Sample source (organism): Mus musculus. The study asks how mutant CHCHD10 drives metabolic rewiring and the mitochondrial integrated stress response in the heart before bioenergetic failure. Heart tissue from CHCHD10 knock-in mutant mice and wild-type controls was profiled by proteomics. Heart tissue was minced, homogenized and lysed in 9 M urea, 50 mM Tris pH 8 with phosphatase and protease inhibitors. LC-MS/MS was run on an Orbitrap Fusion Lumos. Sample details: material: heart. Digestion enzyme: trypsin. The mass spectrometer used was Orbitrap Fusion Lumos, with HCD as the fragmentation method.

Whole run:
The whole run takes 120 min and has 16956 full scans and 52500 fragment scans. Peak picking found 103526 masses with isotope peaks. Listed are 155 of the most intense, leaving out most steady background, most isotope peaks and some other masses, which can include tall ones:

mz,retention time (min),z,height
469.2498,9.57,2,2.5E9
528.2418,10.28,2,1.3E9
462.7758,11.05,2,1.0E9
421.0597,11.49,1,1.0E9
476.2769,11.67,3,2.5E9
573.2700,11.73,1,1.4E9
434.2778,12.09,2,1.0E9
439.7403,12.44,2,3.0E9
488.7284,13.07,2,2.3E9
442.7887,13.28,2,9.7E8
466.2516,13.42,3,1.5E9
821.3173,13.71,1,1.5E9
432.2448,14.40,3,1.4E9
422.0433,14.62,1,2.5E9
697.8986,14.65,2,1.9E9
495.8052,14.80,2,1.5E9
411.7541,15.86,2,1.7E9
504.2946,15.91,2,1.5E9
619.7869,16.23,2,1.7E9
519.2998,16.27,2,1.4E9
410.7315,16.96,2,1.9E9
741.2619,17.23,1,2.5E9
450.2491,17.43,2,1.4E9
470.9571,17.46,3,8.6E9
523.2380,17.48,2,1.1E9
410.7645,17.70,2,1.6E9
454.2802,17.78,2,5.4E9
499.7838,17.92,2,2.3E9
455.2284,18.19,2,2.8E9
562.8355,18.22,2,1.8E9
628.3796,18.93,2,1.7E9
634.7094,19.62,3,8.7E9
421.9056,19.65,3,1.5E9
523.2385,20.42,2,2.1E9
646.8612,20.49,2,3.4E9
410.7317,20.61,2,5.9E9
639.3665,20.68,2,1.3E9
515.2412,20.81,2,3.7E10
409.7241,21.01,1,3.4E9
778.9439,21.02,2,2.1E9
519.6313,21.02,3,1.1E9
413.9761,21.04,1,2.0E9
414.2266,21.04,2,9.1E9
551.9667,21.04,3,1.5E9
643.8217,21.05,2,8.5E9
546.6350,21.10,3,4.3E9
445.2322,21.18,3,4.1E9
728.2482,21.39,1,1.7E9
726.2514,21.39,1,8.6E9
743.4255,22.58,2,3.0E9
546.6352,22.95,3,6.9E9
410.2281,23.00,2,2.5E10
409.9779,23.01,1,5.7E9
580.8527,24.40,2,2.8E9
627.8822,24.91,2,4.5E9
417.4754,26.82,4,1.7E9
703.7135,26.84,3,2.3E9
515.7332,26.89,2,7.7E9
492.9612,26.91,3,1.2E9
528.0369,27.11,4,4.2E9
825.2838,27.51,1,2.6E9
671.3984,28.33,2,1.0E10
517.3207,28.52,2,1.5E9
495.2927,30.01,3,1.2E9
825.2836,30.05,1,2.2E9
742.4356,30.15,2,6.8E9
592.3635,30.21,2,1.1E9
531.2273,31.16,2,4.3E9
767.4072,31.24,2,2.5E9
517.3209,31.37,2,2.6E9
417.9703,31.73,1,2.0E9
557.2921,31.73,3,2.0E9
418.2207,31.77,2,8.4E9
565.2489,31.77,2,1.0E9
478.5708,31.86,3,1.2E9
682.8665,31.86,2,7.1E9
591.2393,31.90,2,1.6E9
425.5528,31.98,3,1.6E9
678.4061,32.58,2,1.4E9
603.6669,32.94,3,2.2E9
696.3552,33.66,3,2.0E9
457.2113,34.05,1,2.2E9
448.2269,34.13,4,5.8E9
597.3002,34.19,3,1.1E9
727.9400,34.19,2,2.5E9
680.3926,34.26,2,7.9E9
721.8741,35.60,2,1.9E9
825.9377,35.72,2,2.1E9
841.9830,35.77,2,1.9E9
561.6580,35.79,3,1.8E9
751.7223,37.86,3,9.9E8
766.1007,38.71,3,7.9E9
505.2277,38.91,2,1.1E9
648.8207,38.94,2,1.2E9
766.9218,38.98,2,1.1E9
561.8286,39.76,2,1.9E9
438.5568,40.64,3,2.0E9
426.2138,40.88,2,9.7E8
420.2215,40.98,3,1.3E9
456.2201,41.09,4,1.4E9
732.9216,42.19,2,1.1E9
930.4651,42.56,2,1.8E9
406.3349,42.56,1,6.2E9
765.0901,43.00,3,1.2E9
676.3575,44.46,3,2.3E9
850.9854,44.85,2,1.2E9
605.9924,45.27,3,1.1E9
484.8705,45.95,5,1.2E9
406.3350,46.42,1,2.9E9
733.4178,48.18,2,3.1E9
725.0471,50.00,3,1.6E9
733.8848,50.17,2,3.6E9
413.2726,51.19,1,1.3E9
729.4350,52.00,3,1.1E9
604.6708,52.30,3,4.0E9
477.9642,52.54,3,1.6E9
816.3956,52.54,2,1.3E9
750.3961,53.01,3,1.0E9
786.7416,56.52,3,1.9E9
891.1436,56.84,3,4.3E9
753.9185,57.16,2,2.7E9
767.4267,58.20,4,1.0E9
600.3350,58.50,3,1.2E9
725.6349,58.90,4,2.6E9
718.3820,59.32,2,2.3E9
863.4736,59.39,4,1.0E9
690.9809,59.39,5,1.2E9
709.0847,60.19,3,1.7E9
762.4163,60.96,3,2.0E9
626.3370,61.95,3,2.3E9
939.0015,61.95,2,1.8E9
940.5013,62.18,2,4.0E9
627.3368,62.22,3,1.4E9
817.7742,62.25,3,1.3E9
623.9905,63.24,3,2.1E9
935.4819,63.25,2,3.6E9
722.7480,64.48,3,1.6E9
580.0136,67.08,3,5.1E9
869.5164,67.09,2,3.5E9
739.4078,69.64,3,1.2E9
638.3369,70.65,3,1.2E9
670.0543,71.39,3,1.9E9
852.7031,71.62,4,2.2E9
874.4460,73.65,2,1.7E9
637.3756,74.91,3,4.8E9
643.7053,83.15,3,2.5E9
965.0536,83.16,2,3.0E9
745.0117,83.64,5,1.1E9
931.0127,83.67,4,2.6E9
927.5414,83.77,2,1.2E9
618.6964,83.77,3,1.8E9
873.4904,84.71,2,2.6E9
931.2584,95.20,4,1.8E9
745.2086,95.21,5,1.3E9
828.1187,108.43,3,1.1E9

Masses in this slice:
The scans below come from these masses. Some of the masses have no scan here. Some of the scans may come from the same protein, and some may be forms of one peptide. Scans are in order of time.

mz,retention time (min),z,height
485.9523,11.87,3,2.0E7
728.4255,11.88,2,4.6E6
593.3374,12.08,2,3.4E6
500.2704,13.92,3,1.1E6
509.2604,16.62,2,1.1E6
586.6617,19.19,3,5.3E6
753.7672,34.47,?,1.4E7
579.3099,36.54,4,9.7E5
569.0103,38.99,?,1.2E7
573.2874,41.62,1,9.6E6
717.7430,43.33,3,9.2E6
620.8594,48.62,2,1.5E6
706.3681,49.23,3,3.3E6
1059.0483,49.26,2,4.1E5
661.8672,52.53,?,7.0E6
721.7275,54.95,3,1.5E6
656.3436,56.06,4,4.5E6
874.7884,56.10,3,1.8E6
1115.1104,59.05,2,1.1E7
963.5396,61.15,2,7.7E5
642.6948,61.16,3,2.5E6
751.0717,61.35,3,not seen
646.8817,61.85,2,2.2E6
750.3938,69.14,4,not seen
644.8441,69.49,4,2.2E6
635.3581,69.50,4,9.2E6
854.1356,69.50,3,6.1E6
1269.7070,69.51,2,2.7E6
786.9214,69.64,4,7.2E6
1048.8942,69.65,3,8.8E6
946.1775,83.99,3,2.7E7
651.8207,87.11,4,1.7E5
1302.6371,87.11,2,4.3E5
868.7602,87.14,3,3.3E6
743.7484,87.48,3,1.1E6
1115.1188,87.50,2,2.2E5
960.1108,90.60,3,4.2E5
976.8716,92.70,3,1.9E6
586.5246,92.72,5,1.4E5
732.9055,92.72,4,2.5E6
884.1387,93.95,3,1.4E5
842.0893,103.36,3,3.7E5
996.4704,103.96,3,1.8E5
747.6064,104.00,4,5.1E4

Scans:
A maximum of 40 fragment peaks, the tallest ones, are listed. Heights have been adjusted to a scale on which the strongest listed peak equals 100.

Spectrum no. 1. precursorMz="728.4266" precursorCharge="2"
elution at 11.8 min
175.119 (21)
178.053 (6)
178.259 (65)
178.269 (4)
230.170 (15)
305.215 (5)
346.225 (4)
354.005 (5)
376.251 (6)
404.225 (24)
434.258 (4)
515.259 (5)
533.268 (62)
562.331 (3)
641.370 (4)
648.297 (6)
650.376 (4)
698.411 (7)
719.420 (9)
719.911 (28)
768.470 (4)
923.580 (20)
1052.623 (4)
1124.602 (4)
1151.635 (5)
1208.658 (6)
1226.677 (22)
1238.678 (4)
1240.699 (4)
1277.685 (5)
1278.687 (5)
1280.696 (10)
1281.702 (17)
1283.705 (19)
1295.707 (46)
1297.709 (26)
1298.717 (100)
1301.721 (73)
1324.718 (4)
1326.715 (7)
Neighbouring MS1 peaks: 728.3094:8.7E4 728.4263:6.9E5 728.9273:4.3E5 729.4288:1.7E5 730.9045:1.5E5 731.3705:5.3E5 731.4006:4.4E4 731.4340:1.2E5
Peptide matches: {"(+304.21)-AK(+304.21)DEASAR": 0.99}
Protein: Alpha-1-syntrophin (Snta1, Q61234)
Peak annotations: 175.12 [y1] | 404.23 [y4] | 533.27 [y5] | 648.30 [y6] | 376.25 [b1] | 923.58 [b3] | 1052.62 [b4] | 562.33 [b5++] | 641.37 [b7++] | 515.26 [y5-H2O] | 719.42 [precursor-H2O++] | 719.91 [precursor-NH3++] | 305.22 [intact tag]

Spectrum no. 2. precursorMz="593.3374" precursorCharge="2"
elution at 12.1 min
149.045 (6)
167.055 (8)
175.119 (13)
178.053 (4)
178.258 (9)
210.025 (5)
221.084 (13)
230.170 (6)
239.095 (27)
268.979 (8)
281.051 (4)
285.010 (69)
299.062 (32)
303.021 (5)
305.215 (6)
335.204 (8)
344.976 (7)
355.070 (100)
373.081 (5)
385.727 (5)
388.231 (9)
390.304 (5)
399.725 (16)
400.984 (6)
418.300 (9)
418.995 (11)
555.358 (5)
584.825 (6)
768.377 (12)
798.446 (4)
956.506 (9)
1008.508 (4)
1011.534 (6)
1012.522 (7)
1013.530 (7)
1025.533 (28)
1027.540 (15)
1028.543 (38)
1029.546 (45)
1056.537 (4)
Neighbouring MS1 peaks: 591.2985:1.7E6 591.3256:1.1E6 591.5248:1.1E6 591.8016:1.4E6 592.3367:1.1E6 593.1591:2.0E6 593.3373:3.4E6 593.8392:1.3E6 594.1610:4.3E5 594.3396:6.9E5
Peptide matches: {"(+304.21)-LHNEVNR": 0.90}
Protein: FAD-linked sulfhydryl oxidase ALR (Gfer, P56213) (or a close relative)
Peak annotations: 175.12 [y1] | 388.23 [y3] | 768.38 [y6] | 418.30 [b1] | 555.36 [b2] | 798.45 [b4] | 399.73 [b4++] | 390.30 [a1] | 584.83 [precursor-NH3++] | 305.22 [intact tag]

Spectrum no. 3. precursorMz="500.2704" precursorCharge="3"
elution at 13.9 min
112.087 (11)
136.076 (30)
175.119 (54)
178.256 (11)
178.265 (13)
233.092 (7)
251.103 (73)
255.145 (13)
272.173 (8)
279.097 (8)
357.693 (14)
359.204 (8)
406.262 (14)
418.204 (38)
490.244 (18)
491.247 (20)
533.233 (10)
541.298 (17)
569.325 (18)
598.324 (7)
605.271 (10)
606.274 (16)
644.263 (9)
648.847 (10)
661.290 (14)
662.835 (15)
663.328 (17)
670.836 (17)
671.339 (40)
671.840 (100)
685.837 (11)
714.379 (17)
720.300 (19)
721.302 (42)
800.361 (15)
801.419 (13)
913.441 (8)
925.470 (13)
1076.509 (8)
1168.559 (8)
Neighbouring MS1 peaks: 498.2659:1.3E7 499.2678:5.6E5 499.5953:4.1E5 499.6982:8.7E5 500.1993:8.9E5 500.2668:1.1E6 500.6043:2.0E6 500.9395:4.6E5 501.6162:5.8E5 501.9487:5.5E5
Peptide matches: {"(+304.21)-TYIRQDNER": 0.99}
Protein: Major vault protein (Mvp, Q9EQK5)
Peak annotations: 175.12 [y1] | 418.20 [y3] | 533.23 [y4] | 661.29 [y5] | 406.26 [b1] | 569.33 [b2] | 541.30 [b6++] | 598.32 [b7++] | 644.26 [y5-NH3] | 800.36 [y6-NH3] | 913.44 [y7-NH3] | 1076.51 [y8-NH3] | 112.09 [immonium R-NH3] | 136.08 [immonium Y]

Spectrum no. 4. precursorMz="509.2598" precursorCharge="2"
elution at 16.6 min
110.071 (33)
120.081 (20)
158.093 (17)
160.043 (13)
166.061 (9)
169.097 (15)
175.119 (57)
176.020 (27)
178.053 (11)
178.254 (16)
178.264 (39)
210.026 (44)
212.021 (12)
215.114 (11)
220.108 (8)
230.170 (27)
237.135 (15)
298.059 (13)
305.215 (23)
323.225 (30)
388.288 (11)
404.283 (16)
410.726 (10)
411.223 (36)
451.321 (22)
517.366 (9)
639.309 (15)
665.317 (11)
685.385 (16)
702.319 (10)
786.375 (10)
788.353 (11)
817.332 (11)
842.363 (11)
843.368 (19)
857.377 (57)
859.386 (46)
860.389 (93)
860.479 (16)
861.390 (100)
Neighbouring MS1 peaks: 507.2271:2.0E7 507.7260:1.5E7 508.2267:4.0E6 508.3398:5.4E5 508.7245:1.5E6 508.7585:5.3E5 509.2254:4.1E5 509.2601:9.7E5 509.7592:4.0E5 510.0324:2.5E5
Peptide matches: no peptide assigned

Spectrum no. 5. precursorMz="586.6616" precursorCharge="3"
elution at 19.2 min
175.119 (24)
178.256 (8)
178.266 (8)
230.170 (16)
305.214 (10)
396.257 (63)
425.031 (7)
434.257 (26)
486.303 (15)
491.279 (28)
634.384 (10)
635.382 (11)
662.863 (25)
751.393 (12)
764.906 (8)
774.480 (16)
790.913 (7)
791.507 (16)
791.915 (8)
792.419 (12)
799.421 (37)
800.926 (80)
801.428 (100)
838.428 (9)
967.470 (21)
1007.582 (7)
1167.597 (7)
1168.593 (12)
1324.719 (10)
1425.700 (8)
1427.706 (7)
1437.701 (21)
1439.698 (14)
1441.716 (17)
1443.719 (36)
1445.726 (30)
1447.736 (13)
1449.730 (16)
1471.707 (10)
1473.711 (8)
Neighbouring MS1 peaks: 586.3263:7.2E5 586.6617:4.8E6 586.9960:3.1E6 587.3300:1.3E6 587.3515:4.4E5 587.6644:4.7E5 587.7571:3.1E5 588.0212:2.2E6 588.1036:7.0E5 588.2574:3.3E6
Peptide matches: {"(+304.21)-EGPYSEPSK(+304.21)R": 0.99}
Protein: PALM2-AKAP2 fusion protein (Pakap, O54931)
Peak annotations: 175.12 [y1] | 791.51 [y4] | 396.26 [y4++] | 1007.58 [y6] | 1324.72 [y9] | 662.86 [y9++] | 434.26 [b1] | 491.28 [b2] | 751.39 [b4] | 838.43 [b5] | 967.47 [b6] | 774.48 [y4-NH3] | 305.21 [intact tag]

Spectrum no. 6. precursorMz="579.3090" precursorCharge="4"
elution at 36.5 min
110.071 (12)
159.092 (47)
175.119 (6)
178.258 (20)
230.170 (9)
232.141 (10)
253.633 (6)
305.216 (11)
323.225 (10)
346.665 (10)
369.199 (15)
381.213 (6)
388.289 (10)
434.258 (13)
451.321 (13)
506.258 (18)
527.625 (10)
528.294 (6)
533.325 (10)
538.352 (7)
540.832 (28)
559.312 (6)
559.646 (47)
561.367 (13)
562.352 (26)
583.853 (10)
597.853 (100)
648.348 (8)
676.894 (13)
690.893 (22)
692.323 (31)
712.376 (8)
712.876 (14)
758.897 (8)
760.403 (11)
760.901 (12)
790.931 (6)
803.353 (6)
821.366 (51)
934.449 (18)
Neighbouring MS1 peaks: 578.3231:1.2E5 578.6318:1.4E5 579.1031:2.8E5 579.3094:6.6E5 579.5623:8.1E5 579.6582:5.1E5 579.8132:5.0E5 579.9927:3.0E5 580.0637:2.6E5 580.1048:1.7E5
Peptide matches: {"(+304.21)-EVDK(+304.21)NWLEGEHHGR": 0.99}
Protein: Vinexin (Sorbs3, Q9R1Z8)
Peak annotations: 175.12 [y1] | 232.14 [y2] | 369.20 [y3] | 506.26 [y4] | 253.63 [y4++] | 692.32 [y6] | 346.67 [y6++] | 821.37 [y7] | 934.45 [y8] | 434.26 [b1] | 533.33 [b2] | 648.35 [b3] | 540.83 [b4++] | 597.85 [b5++] | 690.89 [b6++] | 803.35 [y7-H2O] | 110.07 [immonium H] | 159.09 [immonium W] | 305.22 [intact tag]

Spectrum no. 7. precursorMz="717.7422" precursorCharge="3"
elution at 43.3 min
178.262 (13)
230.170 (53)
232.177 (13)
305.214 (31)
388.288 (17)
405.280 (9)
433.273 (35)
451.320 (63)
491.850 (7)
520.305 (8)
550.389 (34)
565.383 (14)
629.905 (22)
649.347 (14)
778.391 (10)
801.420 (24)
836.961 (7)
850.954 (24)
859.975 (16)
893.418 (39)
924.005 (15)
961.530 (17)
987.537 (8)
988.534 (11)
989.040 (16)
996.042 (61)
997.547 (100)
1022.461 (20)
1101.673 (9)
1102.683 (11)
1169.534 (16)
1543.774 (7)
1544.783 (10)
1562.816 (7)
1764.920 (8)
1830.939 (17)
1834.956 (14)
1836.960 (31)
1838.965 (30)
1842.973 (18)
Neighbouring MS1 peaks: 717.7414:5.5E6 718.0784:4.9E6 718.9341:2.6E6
Peptide matches: {"(+304.21)-QSEEDEFK(+304.21)VK(+304.21)": 0.99}
Protein: PALM2-AKAP2 fusion protein (Pakap, O54931)
Peak annotations: 451.32 [y1] | 550.39 [y2] | 491.85 [y3++] | 565.38 [y4++] | 629.91 [y5++] | 859.98 [y9++] | 433.27 [b1] | 520.31 [b2] | 649.35 [b3] | 778.39 [b4] | 893.42 [b5] | 1022.46 [b6] | 1169.53 [b7] | 801.42 [b8++] | 850.95 [b9++] | 405.28 [a1] | 305.21 [intact tag]

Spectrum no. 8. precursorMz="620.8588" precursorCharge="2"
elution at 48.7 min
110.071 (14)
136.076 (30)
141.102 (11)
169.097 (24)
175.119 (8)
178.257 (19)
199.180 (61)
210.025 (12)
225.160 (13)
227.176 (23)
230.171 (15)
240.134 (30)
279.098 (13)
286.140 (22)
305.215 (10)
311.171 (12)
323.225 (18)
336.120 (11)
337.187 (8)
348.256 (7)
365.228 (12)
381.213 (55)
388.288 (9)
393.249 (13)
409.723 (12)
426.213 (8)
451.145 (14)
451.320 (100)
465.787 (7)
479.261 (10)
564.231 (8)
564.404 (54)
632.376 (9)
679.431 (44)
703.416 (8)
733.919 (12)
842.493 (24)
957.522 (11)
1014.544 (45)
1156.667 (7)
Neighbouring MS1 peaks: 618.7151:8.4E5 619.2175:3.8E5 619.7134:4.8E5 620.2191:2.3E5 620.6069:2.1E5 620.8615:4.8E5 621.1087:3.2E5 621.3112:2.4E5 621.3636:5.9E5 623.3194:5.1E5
Peptide matches: {"ILGDYDIK(+304.21)": 0.99}
Protein: Synapsin-2 (Syn2, Q64332)
Peak annotations: 451.32 [y1] | 564.40 [y2] | 679.43 [y3] | 842.49 [y4] | 957.52 [y5] | 479.26 [y5++] | 1014.54 [y6] | 227.18 [b2] | 381.21 [b4-H2O] | 199.18 [a2] | 279.10 [int DY] | 286.14 [int LGD] | 336.12 [int GDY] | 451.15 [int GDYD] | 136.08 [immonium Y] | 305.22 [intact tag]

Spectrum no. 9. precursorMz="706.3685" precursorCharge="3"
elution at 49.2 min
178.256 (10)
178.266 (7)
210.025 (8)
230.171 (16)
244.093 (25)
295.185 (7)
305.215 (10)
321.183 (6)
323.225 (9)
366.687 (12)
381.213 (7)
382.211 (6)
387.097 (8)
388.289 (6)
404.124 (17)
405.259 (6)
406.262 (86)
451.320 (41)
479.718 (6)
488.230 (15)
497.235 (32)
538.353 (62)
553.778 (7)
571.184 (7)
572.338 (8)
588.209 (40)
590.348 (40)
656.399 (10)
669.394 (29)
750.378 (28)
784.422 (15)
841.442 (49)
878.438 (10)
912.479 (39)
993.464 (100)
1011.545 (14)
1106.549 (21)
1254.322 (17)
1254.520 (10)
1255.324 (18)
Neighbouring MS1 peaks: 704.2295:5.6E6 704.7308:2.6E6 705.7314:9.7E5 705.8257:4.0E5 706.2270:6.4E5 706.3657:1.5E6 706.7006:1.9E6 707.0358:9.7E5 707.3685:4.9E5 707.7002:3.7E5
Peptide matches: {"(+304.21)-TPSC(+57.02)QDIVAGDMSK(+304.21)": 0.99}
Protein: Lymphocyte-specific protein 1 (Lsp1, P19973)
Peak annotations: 451.32 [y1] | 538.35 [y2] | 669.39 [y3] | 784.42 [y4] | 841.44 [y5] | 912.48 [y6] | 1011.55 [y7] | 406.26 [b1] | 590.35 [b3] | 750.38 [b4] | 878.44 [b5] | 993.46 [b6] | 1106.55 [b7] | 572.34 [b3-H2O] | 244.09 [int QD] | 404.12 [int C(+57.02)QD] | 588.21 [int PSC(+57.02)QD] | 305.22 [intact tag]

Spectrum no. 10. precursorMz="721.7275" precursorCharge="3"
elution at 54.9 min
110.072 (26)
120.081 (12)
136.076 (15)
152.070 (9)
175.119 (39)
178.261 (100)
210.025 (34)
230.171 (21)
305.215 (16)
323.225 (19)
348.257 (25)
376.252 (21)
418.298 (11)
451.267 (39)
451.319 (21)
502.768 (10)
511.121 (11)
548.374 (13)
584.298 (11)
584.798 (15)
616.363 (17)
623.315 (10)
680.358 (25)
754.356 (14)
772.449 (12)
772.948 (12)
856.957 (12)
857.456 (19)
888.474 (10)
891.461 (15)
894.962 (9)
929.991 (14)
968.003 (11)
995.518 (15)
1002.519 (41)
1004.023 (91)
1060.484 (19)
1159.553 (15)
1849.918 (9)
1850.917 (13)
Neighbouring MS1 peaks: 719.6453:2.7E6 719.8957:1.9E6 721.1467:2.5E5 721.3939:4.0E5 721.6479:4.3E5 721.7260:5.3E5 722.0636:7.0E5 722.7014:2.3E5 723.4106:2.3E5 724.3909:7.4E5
Peptide matches: {"(+304.21)-AIETK(+304.21)EEMGDYIR": 0.90}
Protein: Coiled-coil domain-containing protein 93 (Ccdc93, Q7TQK5)
Peak annotations: 175.12 [y1] | 451.27 [y3] | 623.32 [y5] | 754.36 [y6] | 376.25 [b1] | 856.96 [b10++] | 348.26 [a1] | 136.08 [immonium Y] | 305.22 [intact tag] | 857.46 [b10++ M+1]

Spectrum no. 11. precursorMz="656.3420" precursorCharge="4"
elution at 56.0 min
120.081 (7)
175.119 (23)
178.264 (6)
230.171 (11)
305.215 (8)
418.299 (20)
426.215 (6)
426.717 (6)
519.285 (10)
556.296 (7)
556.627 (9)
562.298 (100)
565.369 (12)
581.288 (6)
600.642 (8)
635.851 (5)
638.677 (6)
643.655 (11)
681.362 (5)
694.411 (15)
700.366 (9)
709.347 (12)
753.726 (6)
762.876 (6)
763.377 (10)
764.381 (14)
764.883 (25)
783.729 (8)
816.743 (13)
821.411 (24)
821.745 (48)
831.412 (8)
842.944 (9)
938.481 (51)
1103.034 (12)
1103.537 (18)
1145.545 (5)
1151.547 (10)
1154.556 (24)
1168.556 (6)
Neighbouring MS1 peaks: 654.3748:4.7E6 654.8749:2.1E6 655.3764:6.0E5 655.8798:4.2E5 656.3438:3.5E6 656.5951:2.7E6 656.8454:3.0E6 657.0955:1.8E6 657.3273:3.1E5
Peptide matches: {"(+304.21)-LFEEDEREK(+304.21)EQFC(+57.02)VR": 0.99}
Protein: PALM2-AKAP2 fusion protein (Pakap, O54931)
Peak annotations: 175.12 [y1] | 581.29 [y4] | 709.35 [y5] | 635.85 [y7++] | 700.37 [y8++] | 519.29 [y9+++] | 842.94 [y10++] | 562.30 [y10+++] | 600.64 [y11+++] | 643.66 [y12+++] | 1103.03 [y14++] | 418.30 [b1] | 565.37 [b2] | 694.41 [b3] | 938.48 [b5] | 638.68 [b10+++] | 681.36 [b11+++] | 783.73 [b13+++] | 120.08 [immonium F] | 305.22 [intact tag] | 1103.54 [y14++ M+1]

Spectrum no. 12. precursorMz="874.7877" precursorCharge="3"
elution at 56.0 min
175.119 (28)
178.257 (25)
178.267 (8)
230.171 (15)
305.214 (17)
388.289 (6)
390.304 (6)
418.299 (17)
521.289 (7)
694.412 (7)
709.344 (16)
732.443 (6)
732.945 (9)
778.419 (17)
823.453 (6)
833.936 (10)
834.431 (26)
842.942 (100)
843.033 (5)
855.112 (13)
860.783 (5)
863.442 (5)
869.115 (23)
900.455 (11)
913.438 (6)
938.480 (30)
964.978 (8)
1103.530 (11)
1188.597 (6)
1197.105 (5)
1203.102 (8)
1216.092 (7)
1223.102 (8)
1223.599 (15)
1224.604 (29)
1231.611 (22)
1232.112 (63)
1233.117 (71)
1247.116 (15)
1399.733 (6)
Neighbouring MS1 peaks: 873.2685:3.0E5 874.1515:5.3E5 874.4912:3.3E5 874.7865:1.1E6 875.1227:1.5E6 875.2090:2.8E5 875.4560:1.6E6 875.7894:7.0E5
The same neutral mass as scan 11, in a different charge state and at about the same time. Shared peaks include scan 11's b1, b3, b5, y1, y5 and y10++.
Peptide matches: {"(+304.21)-LFEEDEREK(+304.21)EQFC(+57.02)VR": 0.99}
Protein: PALM2-AKAP2 fusion protein (Pakap, O54931)
Peak annotations: 175.12 [y1] | 709.34 [y5] | 1399.73 [y8] | 778.42 [y9++] | 842.94 [y10++] | 900.46 [y11++] | 964.98 [y12++] | 418.30 [b1] | 694.41 [b3] | 823.45 [b4] | 938.48 [b5] | 833.94 [y10-H2O++] | 834.43 [y10-NH3++] | 390.30 [a1] | 869.12 [precursor-NH3+++] | 305.21 [intact tag]

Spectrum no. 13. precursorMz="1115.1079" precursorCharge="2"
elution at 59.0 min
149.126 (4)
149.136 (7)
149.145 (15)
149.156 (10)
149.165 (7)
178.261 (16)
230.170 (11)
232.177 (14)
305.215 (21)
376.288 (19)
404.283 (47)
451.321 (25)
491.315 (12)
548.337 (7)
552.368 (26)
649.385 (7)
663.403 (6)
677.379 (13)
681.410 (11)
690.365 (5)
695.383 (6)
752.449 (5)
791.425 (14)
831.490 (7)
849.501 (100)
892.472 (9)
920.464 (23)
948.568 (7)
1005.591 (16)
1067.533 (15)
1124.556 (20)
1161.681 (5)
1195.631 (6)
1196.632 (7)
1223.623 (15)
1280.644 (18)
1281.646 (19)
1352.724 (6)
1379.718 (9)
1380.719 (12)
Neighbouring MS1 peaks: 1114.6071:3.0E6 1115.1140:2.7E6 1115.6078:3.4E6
Peptide matches: {"(+304.21)-VSGENEFGVGVPAETK(+304.21) at M+1": 0.90}
Protein: Titin (Ttn, A2ASS6)
Peak annotations: 451.32 [y1] | 552.37 [y2] | 681.41 [y3] | 752.45 [y4] | 849.50 [y5] | 948.57 [y6] | 1005.59 [y7] | 1161.68 [y9] | 404.28 [b1] | 491.32 [b2] | 548.34 [b3] | 677.38 [b4] | 791.43 [b5] | 920.46 [b6] | 1067.53 [b7] | 1124.56 [b8] | 1223.62 [b9] | 1280.64 [b10] | 1379.72 [b11] | 663.40 [y3-H2O] | 831.49 [y5-H2O] | 376.29 [a1] | 649.39 [a4] | 892.47 [a6] | 1195.63 [a9] | 305.22 [intact tag] | 1196.63 [a9 M+1] | 1281.65 [b10 M+1] | 1380.72 [b11 M+1]

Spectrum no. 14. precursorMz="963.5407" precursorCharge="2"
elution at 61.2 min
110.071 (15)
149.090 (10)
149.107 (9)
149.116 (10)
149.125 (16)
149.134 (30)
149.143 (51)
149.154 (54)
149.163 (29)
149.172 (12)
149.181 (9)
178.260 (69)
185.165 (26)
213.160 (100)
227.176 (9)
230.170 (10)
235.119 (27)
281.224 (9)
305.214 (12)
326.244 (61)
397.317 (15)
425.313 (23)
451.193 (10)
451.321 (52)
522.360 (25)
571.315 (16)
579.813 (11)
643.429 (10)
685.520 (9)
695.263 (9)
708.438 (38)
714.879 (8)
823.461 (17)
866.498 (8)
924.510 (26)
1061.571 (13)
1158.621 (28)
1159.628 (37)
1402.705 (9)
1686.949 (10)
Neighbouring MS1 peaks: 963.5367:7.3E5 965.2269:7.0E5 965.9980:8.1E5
Peptide matches: {"VLLVVDEPHTDWAK(+304.21)": 0.99}
Protein: Synapsin-2 (Syn2, Q64332)
Peak annotations: 451.32 [y1] | 522.36 [y2] | 708.44 [y3] | 823.46 [y4] | 924.51 [y5] | 1061.57 [y6] | 1158.62 [y7] | 579.81 [y7++] | 1402.71 [y9] | 213.16 [b2] | 326.24 [b3] | 425.31 [b4] | 185.17 [a2] | 397.32 [a4] | 227.18 [int LL] | 235.12 [int PH] | 451.19 [int PHTD] | 110.07 [immonium H] | 305.21 [intact tag] | 1159.63 [y7 M+1]

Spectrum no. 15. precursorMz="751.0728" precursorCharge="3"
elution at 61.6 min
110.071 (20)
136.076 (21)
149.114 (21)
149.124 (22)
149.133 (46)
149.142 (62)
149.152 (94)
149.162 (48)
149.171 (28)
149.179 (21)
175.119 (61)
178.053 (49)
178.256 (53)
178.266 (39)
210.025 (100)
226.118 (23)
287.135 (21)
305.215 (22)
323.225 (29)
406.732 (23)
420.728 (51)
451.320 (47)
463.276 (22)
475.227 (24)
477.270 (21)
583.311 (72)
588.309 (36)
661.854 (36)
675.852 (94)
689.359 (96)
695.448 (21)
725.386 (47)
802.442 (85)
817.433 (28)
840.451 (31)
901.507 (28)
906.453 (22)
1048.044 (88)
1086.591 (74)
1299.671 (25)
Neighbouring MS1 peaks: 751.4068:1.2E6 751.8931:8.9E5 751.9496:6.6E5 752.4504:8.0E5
Peptide matches: {"(+304.21)-RSYELPDGQVITIGNER": 0.99}
Protein: Beta-actin-like protein 2 (Actbl2, Q8BFZ3)
Peak annotations: 175.12 [y1] | 475.23 [y4] | 588.31 [y5] | 689.36 [y6] | 802.44 [y7] | 901.51 [y8] | 1086.59 [y10] | 840.45 [b4] | 420.73 [b4++] | 477.27 [b5++] | 583.31 [b7++] | 675.85 [b9++] | 725.39 [b10++] | 287.14 [y2-NH3] | 136.08 [immonium Y] | 305.22 [intact tag]

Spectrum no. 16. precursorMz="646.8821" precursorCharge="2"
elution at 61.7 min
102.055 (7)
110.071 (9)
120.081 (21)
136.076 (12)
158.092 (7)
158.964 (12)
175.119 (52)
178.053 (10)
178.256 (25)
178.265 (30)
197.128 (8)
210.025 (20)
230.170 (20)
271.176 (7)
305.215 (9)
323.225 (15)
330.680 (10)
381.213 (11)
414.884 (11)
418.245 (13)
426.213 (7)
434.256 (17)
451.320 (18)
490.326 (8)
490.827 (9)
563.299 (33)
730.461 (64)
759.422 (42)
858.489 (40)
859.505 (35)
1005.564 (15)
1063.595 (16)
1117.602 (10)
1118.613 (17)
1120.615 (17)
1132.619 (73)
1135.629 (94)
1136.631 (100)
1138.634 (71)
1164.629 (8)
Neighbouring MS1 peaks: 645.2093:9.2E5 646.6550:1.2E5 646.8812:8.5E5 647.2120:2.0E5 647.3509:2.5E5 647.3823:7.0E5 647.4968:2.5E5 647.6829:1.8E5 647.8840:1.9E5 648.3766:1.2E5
Peptide matches: {"(+304.21)-EEPVVFLR": 0.99}
Protein: Paladin (Pald1, P70261)
Peak annotations: 175.12 [y1] | 730.46 [y6] | 859.51 [y7] | 434.26 [b1] | 563.30 [b2] | 759.42 [b4] | 858.49 [b5] | 1005.56 [b6] | 158.09 [y1-NH3] | 271.18 [y2-NH3] | 418.25 [y3-NH3] | 102.06 [immonium E] | 120.08 [immonium F] | 305.22 [intact tag]

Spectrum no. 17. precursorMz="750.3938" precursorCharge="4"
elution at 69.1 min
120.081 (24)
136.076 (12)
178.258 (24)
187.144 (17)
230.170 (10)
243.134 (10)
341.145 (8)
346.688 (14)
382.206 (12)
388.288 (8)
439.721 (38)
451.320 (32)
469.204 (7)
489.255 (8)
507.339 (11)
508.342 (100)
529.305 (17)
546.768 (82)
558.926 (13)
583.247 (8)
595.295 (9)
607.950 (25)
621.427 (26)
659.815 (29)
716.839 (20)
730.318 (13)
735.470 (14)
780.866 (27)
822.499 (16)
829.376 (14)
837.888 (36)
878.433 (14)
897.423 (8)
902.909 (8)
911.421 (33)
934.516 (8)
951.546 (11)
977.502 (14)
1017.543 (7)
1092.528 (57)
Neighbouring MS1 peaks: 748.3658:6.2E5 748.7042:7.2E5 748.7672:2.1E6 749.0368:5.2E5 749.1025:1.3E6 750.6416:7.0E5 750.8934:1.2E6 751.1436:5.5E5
Peptide matches: {"(+304.21)-SHYADVDPENQNFLLESNLGK(+304.21)": 0.99}
Protein: Sodium-coupled neutral amino acid symporter 2 (Slc38a2, Q8CFE6)
Peak annotations: 451.32 [y1] | 508.34 [y2] | 621.43 [y3] | 735.47 [y4] | 822.50 [y5] | 951.55 [y6] | 529.31 [b2] | 346.69 [b3++] | 382.21 [b4++] | 878.43 [b5] | 439.72 [b5++] | 977.50 [b6] | 489.26 [b6++] | 1092.53 [b7] | 546.77 [b7++] | 595.30 [b8++] | 659.82 [b9++] | 716.84 [b10++] | 780.87 [b11++] | 837.89 [b12++] | 911.42 [b13++] | 934.52 [y6-NH3] | 829.38 [b12-NH3++] | 902.91 [b13-NH3++] | 243.13 [int LE] | 341.15 [int PEN] | 469.20 [int PENQ] | 583.25 [int PENQN] | 730.32 [int PENQNF] | 120.08 [immonium F] | 136.08 [immonium Y]

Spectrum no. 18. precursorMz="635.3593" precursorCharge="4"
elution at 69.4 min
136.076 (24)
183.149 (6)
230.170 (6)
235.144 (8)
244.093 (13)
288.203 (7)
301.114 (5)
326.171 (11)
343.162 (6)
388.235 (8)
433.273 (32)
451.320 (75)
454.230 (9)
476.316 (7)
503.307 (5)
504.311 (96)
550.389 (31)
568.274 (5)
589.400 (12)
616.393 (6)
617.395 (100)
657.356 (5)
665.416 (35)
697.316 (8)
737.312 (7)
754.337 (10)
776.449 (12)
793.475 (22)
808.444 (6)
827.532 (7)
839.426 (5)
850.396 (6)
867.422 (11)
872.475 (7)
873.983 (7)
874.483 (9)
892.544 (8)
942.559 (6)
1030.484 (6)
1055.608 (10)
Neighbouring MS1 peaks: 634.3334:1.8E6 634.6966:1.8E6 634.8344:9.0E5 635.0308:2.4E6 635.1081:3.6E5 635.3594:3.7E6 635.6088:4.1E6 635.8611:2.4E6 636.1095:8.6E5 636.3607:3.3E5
Peptide matches: {"(+304.21)-QAIPLDQNEGIYVQDVK(+304.21)": 0.99}
Protein: Major vault protein (Mvp, Q9EQK5)
Peak annotations: 451.32 [y1] | 550.39 [y2] | 665.42 [y3] | 793.48 [y4] | 892.54 [y5] | 1055.61 [y6] | 433.27 [b1] | 504.31 [b2] | 617.40 [b3] | 827.53 [b5] | 942.56 [b6] | 776.45 [y4-NH3] | 388.24 [y4-H2O++] | 476.32 [a2] | 589.40 [a3] | 244.09 [int DQ] | 301.11 [int NEG] | 326.17 [int PLD] | 343.16 [int VQD] | 454.23 [int PLDQ] | 568.27 [int PLDQN] | 697.32 [int PLDQNE] | 136.08 [immonium Y]

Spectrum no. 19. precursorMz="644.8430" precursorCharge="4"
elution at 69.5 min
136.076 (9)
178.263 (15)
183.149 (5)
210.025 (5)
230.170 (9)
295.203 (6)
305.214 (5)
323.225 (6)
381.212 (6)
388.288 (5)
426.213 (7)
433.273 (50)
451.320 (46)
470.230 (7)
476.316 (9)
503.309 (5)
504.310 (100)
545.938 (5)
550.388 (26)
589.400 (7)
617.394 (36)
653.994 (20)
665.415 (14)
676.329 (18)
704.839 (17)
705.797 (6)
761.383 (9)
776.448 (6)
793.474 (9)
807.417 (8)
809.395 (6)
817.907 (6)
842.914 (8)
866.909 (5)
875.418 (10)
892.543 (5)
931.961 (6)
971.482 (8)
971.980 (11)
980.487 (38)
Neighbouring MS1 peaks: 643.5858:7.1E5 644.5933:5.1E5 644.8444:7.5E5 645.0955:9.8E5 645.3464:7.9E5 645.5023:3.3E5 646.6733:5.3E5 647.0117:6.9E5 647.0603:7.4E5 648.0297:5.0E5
Against scan 18, the neutral mass is about 37.93 Da heavier. The peaks in common include scan 18's b1, b2, b3, y1, y2, y3, y4 and y5.
Peptide matches: {"(+304.21)-QAIPLDQNEGIYVQDVK(+304.21), carrying a calcium ion in place of two protons (+37.947 Da) at an undetermined site": 0.90}
Protein: Major vault protein (Mvp, Q9EQK5)
Peak annotations: 451.32 [y1] | 550.39 [y2] | 665.42 [y3] | 793.47 [y4] | 892.54 [y5] | 875.42 [y12++] | 931.96 [y13++] | 433.27 [b1] | 504.31 [b2] | 617.39 [b3] | 776.45 [y4-NH3] | 866.91 [y12-NH3++] | 971.48 [y14-H2O++] | 971.98 [y14-NH3++] | 476.32 [a2] | 589.40 [a3] | 136.08 [immonium Y] | 305.21 [intact tag]

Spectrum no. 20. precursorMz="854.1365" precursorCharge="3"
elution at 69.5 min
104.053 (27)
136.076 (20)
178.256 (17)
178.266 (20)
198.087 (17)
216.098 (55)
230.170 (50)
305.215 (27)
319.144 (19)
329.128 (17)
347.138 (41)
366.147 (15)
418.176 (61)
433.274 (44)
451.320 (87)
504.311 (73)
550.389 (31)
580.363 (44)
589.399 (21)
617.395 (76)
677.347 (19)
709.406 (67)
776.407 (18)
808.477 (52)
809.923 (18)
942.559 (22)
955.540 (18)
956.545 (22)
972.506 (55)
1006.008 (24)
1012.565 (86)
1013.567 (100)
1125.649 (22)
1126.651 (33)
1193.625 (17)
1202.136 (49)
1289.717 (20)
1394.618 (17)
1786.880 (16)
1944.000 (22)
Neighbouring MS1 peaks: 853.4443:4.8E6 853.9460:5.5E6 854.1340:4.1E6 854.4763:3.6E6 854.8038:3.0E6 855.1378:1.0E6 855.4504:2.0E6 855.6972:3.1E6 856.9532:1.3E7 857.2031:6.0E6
Peptide matches: {"(+304.21)-QAIPLDQNEGIYVQDVK(+304.21), carrying a sodium ion in place of a proton (+21.982 Da) at an undetermined site": 0.40}
Protein: Major vault protein (Mvp, Q9EQK5), if the peptide is right
Peak annotations: 451.32 [y1] | 550.39 [y2] | 809.92 [y11++] | 1944.00 [y14] | 972.51 [y14++] | 433.27 [b1] | 504.31 [b2] | 617.40 [b3] | 942.56 [b6] | 589.40 [a3] | 136.08 [immonium Y] | 305.22 [intact tag]

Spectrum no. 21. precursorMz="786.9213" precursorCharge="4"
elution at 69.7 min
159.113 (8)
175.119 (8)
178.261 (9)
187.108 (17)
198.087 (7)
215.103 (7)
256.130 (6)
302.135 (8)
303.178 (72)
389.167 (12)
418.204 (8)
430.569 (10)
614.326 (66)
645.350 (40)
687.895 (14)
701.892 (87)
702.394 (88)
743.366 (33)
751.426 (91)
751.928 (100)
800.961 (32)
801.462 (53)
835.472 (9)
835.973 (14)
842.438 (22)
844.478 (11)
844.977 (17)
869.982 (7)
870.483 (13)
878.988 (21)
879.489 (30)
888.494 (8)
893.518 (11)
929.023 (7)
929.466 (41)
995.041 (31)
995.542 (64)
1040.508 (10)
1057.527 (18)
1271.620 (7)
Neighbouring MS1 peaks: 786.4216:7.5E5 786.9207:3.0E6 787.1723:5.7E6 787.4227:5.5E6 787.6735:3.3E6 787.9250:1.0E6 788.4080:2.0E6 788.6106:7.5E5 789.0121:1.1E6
Peptide matches: {"(+304.21)-DRAVFPQNGLVVSSVDVQSVEPVDQR": 0.99}
Protein: Major vault protein (Mvp, Q9EQK5)
Peak annotations: 175.12 [y1] | 303.18 [y2] | 418.20 [y3] | 614.33 [y5] | 743.37 [y6] | 842.44 [y7] | 929.47 [y8] | 1057.53 [y9] | 1271.62 [y11] | 893.52 [b5] | 645.35 [b9++] | 701.89 [b10++] | 751.43 [b11++] | 800.96 [b12++] | 844.48 [b13++] | 995.04 [b16++] | 1040.51 [y9-NH3] | 835.47 [b13-H2O++] | 878.99 [b14-H2O++] | 159.11 [int VS-CO] | 187.11 [int VS] | 215.10 [int VD] | 302.14 [int SVD] | 389.17 [int SSVD] | 702.39 [b10++ M+1] | 751.93 [b11++ M+1] | 801.46 [b12++ M+1] | 835.97 [b13-H2O++ M+1] | 844.98 [b13++ M+1] | 879.49 [b14-H2O++ M+1] | 995.54 [b16++ M+1]

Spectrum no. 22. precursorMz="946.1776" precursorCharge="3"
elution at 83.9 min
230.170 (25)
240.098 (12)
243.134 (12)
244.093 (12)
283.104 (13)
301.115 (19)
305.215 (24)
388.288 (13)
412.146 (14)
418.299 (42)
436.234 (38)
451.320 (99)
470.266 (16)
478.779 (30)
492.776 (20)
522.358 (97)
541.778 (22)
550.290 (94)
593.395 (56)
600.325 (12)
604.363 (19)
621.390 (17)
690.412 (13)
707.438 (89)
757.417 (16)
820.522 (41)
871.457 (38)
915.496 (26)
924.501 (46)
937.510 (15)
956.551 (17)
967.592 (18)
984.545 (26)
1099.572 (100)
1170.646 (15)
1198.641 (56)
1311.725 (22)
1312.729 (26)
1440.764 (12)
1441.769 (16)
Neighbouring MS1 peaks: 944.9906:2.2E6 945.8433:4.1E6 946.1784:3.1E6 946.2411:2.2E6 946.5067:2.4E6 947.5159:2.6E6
Peptide matches: {"(+304.21)-LGEH(+15.99)NINVLEGNEQFVNSAK(+304.21)": 0.40}
Protein: Trypsin-4 (Try4, Q9R0T7) (or a close relative), if the peptide is right
Peak annotations: 451.32 [y1] | 522.36 [y2] | 418.30 [b1] | 604.36 [b3] | 757.42 [b4] | 871.46 [b5] | 436.23 [b5++] | 984.55 [b6] | 492.78 [b6++] | 956.55 [a6] | 283.10 [int EGN-H2O] | 301.12 [int EGN] | 305.22 [intact tag]

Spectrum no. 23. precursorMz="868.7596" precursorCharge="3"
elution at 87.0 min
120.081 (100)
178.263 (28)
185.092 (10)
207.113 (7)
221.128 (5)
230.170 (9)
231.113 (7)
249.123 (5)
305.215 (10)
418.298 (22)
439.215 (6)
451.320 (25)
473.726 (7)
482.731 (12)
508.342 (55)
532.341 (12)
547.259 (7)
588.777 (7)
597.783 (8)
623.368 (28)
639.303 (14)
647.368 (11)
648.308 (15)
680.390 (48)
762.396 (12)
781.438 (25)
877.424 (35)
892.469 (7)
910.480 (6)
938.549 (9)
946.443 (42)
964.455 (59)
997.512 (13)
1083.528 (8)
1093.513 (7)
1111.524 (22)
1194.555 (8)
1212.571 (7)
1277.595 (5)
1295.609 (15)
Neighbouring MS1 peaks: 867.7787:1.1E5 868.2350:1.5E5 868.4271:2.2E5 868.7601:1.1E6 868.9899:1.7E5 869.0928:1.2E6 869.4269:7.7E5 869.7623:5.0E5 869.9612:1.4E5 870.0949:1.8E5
Peptide matches: {"(+304.21)-INDDDSFTTFFSETGN(+0.98)GK(+304.21)": 0.99}
Protein: Tubulin alpha-8 chain (Tuba8, Q9JJZ2)
Peak annotations: 451.32 [y1] | 508.34 [y2] | 623.37 [y3] | 680.39 [y4] | 781.44 [y5] | 910.48 [y6] | 997.51 [y7] | 418.30 [b1] | 532.34 [b2] | 647.37 [b3] | 762.40 [b4] | 877.42 [b5] | 964.46 [b6] | 1111.52 [b7] | 1212.57 [b8] | 892.47 [y6-H2O] | 946.44 [b6-H2O] | 1093.51 [b7-H2O] | 1194.56 [b8-H2O] | 1295.61 [b9-H2O] | 1083.53 [a7] | 221.13 [int FT-CO] | 231.11 [int FT-H2O] | 249.12 [int FT] | 120.08 [immonium F] | 305.22 [intact tag]

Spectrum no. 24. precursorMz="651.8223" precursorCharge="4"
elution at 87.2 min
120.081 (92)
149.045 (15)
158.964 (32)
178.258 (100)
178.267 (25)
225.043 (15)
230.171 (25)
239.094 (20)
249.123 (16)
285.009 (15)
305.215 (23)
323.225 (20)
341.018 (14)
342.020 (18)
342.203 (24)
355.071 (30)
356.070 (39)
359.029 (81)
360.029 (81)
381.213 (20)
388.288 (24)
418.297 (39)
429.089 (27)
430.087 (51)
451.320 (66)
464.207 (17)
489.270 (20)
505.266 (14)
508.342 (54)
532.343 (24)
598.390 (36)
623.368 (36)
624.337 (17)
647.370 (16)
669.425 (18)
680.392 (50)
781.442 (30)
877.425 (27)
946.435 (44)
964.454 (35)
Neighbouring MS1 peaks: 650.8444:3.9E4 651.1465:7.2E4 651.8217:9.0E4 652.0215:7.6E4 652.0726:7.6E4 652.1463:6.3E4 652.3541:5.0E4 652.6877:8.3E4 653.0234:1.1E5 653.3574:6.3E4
The same neutral mass as scan 23, in a different charge state and at about the same time. The peaks in common include scan 23's b3, b5, b6, y1, y2, y3, y4 and y5.
Peptide matches: {"(+304.21)-INDDDSFTTFFSETGN(+0.98)GK(+304.21)": 0.99}
Protein: Tubulin alpha-8 chain (Tuba8, Q9JJZ2)
Peak annotations: 451.32 [y1] | 508.34 [y2] | 623.37 [y3] | 680.39 [y4] | 781.44 [y5] | 418.30 [b1] | 532.34 [b2] | 647.37 [b3] | 877.43 [b5] | 964.45 [b6] | 946.44 [b6-H2O] | 120.08 [immonium F] | 305.22 [intact tag]

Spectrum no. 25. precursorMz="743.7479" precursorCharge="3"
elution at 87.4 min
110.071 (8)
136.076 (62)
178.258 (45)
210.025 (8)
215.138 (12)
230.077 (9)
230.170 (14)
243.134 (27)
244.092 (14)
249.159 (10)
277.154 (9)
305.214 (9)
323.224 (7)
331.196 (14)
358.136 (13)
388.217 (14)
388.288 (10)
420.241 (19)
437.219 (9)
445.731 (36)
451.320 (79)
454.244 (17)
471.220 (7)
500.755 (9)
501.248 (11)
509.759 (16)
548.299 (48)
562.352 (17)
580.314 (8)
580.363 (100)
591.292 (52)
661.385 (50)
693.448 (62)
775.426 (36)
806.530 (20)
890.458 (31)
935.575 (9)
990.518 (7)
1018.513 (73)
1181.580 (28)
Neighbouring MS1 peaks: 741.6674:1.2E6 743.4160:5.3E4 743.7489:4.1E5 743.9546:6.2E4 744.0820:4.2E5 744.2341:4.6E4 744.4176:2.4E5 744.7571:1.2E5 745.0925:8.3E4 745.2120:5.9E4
Peptide matches: {"(+304.21)-DQLNDQYLELLEK(+304.21)": 0.99}
Protein: Coiled-coil domain-containing protein 93 (Ccdc93, Q7TQK5)
Peak annotations: 451.32 [y1] | 580.36 [y2] | 693.45 [y3] | 806.53 [y4] | 935.58 [y5] | 420.24 [b1] | 548.30 [b2] | 661.39 [b3] | 775.43 [b4] | 890.46 [b5] | 1018.51 [b6] | 1181.58 [b7] | 562.35 [y2-H2O] | 990.52 [a6] | 215.14 [int LE-CO] | 230.08 [int ND] | 243.13 [int LE] | 244.09 [int DQ] | 249.16 [int YL-CO] | 277.15 [int YL] | 358.14 [int NDQ] | 471.22 [int QLND] | 136.08 [immonium Y] | 305.21 [intact tag]

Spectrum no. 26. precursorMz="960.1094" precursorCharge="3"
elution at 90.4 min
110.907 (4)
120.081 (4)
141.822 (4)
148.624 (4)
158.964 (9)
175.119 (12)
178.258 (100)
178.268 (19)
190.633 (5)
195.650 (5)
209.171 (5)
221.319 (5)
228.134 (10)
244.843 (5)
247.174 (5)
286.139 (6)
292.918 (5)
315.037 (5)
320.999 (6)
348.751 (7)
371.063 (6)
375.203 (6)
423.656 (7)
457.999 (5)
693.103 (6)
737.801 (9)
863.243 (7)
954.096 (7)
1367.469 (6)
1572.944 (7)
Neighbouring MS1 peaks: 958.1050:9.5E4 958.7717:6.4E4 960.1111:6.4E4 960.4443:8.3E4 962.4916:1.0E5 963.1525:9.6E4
Peptide matches: not identified

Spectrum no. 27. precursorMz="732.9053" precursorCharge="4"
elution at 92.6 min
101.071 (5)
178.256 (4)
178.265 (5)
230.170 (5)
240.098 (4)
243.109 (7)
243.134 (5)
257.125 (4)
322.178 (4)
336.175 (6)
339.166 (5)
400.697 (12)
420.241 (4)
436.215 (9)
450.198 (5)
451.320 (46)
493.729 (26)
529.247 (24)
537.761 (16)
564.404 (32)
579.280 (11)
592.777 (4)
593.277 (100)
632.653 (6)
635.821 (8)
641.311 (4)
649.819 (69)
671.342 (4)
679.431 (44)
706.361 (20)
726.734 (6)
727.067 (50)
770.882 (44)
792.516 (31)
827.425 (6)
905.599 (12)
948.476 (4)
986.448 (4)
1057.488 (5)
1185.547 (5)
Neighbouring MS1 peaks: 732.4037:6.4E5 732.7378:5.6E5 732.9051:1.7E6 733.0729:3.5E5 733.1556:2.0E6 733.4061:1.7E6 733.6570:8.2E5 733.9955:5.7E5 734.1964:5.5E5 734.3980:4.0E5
Peptide matches: {"(+304.21)-N(+0.98)GGHEADAQILELNQQLLDLK(+304.21)": 0.99}
Protein: Microtubule-associated protein RP/EB family member 3 (Mapre3, Q6PER3)
Peak annotations: 451.32 [y1] | 564.40 [y2] | 679.43 [y3] | 792.52 [y4] | 905.60 [y5] | 420.24 [b1] | 671.34 [b4] | 336.18 [b4++] | 400.70 [b5++] | 436.22 [b6++] | 986.45 [b7] | 493.73 [b7++] | 1057.49 [b8] | 529.25 [b8++] | 1185.55 [b9] | 593.28 [b9++] | 649.82 [b10++] | 706.36 [b11++] | 770.88 [b12++] | 827.43 [b13++] | 948.48 [b15++] | 641.31 [b10-NH3++] | 243.11 [int NQ] | 243.13 [int LE] | 257.13 [int QQ] | 101.07 [immonium Q]

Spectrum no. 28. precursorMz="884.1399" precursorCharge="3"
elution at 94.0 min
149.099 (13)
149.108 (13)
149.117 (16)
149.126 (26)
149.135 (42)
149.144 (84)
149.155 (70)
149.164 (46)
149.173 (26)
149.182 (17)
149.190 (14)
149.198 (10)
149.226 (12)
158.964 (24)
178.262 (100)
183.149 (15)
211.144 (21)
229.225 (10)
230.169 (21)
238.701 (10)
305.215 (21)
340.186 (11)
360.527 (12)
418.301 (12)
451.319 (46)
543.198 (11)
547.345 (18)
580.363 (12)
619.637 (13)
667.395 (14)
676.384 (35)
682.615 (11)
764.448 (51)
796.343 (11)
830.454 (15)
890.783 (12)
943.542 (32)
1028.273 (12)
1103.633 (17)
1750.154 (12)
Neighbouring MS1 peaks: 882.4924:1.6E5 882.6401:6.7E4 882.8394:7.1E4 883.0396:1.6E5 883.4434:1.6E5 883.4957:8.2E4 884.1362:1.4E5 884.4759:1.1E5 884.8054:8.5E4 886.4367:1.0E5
Peptide matches: {"(+304.21)-LEEPGLLNMDMPLEPSEK(+304.21)": 0.99}
Protein: Remodeling and spacing factor 1 (Rsf1, E9PWW9)
Peak annotations: 451.32 [y1] | 580.36 [y2] | 667.40 [y3] | 764.45 [y4] | 1103.63 [y7] | 418.30 [b1] | 547.35 [b2] | 676.38 [b3] | 830.45 [b5] | 943.54 [b6] | 340.19 [int PLE] | 305.22 [intact tag]

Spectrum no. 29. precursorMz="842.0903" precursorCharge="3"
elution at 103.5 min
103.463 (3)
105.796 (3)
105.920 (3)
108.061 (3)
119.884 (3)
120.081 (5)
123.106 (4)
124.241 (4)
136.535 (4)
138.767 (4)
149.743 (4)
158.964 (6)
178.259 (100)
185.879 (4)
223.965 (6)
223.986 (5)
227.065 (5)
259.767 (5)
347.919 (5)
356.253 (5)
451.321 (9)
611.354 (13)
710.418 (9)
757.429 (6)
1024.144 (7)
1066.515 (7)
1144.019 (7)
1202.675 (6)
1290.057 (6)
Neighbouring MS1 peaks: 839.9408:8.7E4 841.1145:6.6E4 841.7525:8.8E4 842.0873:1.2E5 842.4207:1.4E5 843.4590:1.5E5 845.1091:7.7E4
Peptide matches: unassigned

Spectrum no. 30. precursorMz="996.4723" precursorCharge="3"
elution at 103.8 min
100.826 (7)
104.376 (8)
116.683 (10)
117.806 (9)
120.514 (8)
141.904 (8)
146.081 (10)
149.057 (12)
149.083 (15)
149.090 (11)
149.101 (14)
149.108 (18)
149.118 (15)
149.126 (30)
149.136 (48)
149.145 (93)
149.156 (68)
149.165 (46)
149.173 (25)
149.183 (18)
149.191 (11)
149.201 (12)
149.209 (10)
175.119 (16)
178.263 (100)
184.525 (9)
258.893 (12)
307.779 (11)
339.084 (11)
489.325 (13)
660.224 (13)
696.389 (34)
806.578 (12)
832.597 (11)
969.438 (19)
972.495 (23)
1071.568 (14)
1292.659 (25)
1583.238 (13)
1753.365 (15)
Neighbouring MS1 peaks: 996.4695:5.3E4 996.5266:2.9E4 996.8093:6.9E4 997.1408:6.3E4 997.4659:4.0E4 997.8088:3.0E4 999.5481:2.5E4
Peptide matches: {"(+304.21)-DYIFEVMDC(+57.02)SMPLIGEHQVEDR": 0.90}
Protein: Synapsin-2 (Syn2, Q64332)
Peak annotations: 175.12 [y1] | 969.44 [y8] | 1292.66 [y11] | 696.39 [b3] | 972.50 [b5] | 1071.57 [b6]

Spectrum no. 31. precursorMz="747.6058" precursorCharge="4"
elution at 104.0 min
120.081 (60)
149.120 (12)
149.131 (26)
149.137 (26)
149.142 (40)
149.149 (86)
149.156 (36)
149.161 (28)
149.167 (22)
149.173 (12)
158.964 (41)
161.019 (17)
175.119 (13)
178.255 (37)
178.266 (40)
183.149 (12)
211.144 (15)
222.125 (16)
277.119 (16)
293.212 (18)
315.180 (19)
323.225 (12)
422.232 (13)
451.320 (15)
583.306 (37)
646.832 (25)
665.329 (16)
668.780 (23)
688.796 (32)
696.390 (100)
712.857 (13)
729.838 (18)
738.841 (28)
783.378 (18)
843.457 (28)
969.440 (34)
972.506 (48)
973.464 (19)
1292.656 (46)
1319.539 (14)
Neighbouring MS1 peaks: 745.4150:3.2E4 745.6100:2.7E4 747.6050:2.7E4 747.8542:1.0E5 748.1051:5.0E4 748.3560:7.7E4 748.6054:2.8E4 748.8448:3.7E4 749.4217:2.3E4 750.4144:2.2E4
Same neutral mass as scan 30, at another charge and at about the same time. Shared peaks include that scan's b3, b5, y1, y8 and y11.
Peptide matches: {"(+304.21)-DYIFEVMDC(+57.02)SMPLIGEHQVEDR": 0.90}
Protein: Synapsin-2 (Syn2, Q64332)
Peak annotations: 175.12 [y1] | 783.38 [y6] | 969.44 [y8] | 1292.66 [y11] | 646.83 [y11++] | 583.31 [b2] | 696.39 [b3] | 843.46 [b4] | 972.51 [b5] | 120.08 [immonium F]

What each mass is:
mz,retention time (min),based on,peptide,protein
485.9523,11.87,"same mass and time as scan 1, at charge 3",(+304.21)-AK(+304.21)DEASAR,Snta1
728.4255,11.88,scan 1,(+304.21)-AK(+304.21)DEASAR,Snta1
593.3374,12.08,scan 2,(+304.21)-LHNEVNR,Gfer (or a close relative)
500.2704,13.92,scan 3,(+304.21)-TYIRQDNER,Mvp
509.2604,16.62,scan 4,unassigned,-
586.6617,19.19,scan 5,(+304.21)-EGPYSEPSK(+304.21)R,Pakap
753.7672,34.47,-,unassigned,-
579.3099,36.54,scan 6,(+304.21)-EVDK(+304.21)NWLEGEHHGR,Sorbs3
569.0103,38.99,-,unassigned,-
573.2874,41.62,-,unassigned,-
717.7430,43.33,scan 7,(+304.21)-QSEEDEFK(+304.21)VK(+304.21),Pakap
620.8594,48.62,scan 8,ILGDYDIK(+304.21),Syn2
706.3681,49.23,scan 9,(+304.21)-TPSC(+57.02)QDIVAGDMSK(+304.21),Lsp1
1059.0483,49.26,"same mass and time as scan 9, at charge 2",(+304.21)-TPSC(+57.02)QDIVAGDMSK(+304.21),Lsp1
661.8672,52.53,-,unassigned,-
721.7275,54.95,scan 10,(+304.21)-AIETK(+304.21)EEMGDYIR,Ccdc93
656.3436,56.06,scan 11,(+304.21)-LFEEDEREK(+304.21)EQFC(+57.02)VR,Pakap
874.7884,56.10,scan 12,(+304.21)-LFEEDEREK(+304.21)EQFC(+57.02)VR,Pakap
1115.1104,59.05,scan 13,(+304.21)-VSGENEFGVGVPAETK(+304.21) at M+1,Ttn
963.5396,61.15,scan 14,VLLVVDEPHTDWAK(+304.21),Syn2
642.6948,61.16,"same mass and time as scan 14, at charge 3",VLLVVDEPHTDWAK(+304.21),Syn2
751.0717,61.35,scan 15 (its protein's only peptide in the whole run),(+304.21)-RSYELPDGQVITIGNER,Actbl2 (rests on one peptide)
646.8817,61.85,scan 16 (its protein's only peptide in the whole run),(+304.21)-EEPVVFLR,Pald1 (rests on one peptide)
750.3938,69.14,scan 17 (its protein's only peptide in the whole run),(+304.21)-SHYADVDPENQNFLLESNLGK(+304.21),Slc38a2 (rests on one peptide)
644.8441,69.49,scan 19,"(+304.21)-QAIPLDQNEGIYVQDVK(+304.21) plus a calcium ion in place of two protons (+37.947 Da), site not determined",Mvp
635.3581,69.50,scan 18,(+304.21)-QAIPLDQNEGIYVQDVK(+304.21),Mvp
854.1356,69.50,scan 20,(+304.21)-QAIPLDQNEGIYVQDVK(+304.21) + a sodium ion in place of a proton (+21.982 Da) (site open) (only a guess),"Mvp, if the peptide is right"
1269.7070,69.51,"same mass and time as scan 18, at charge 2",(+304.21)-QAIPLDQNEGIYVQDVK(+304.21),Mvp
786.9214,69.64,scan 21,(+304.21)-DRAVFPQNGLVVSSVDVQSVEPVDQR,Mvp
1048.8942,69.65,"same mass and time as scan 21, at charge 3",(+304.21)-DRAVFPQNGLVVSSVDVQSVEPVDQR,Mvp
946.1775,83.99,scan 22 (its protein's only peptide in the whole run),(+304.21)-LGEH(+15.99)NINVLEGNEQFVNSAK(+304.21) (only a guess),"Try4 (or a close relative), if the peptide is right (rests on one peptide)"
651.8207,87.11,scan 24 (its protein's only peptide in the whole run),(+304.21)-INDDDSFTTFFSETGN(+0.98)GK(+304.21),Tuba8 (rests on one peptide)
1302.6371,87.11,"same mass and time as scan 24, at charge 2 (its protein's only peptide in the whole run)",(+304.21)-INDDDSFTTFFSETGN(+0.98)GK(+304.21),Tuba8 (rests on one peptide)
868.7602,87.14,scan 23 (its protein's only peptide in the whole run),(+304.21)-INDDDSFTTFFSETGN(+0.98)GK(+304.21),Tuba8 (rests on one peptide)
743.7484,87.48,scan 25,(+304.21)-DQLNDQYLELLEK(+304.21),Ccdc93
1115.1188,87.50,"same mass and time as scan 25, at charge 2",(+304.21)-DQLNDQYLELLEK(+304.21),Ccdc93
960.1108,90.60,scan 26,unassigned,-
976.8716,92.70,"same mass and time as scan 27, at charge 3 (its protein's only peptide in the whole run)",(+304.21)-N(+0.98)GGHEADAQILELNQQLLDLK(+304.21),Mapre3 (rests on one peptide)
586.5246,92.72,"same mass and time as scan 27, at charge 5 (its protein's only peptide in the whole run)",(+304.21)-N(+0.98)GGHEADAQILELNQQLLDLK(+304.21),Mapre3 (rests on one peptide)
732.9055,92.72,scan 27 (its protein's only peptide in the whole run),(+304.21)-N(+0.98)GGHEADAQILELNQQLLDLK(+304.21),Mapre3 (rests on one peptide)
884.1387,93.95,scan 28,(+304.21)-LEEPGLLNMDMPLEPSEK(+304.21),Rsf1
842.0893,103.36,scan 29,unassigned,-
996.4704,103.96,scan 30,(+304.21)-DYIFEVMDC(+57.02)SMPLIGEHQVEDR,Syn2
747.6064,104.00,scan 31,(+304.21)-DYIFEVMDC(+57.02)SMPLIGEHQVEDR,Syn2

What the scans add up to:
- Scans 3, 18, 19 and 21: 3 peptides of Major vault protein (Mvp, Q9EQK5). These scans cover residues 34-42, 378-394 and 624-649 of its 861 residues. Scan 20 may belong here too.
- Scans 5, 7, 11 and 12: 3 peptides of PALM2-AKAP2 fusion protein (Pakap, O54931). These scans cover residues 69-78, 389-403 and 632-641 of its 1089 residues.
- Scans 8, 14, 30 and 31: 3 peptides of Synapsin-2 (Syn2, Q64332). These scans cover residues 116-129, 136-143 and 383-404 of its 586 residues.
- Scans 10 and 25: 2 peptides of Coiled-coil domain-containing protein 93 (Ccdc93, Q7TQK5). These scans cover residues 127-139 and 587-599 of its 629 residues.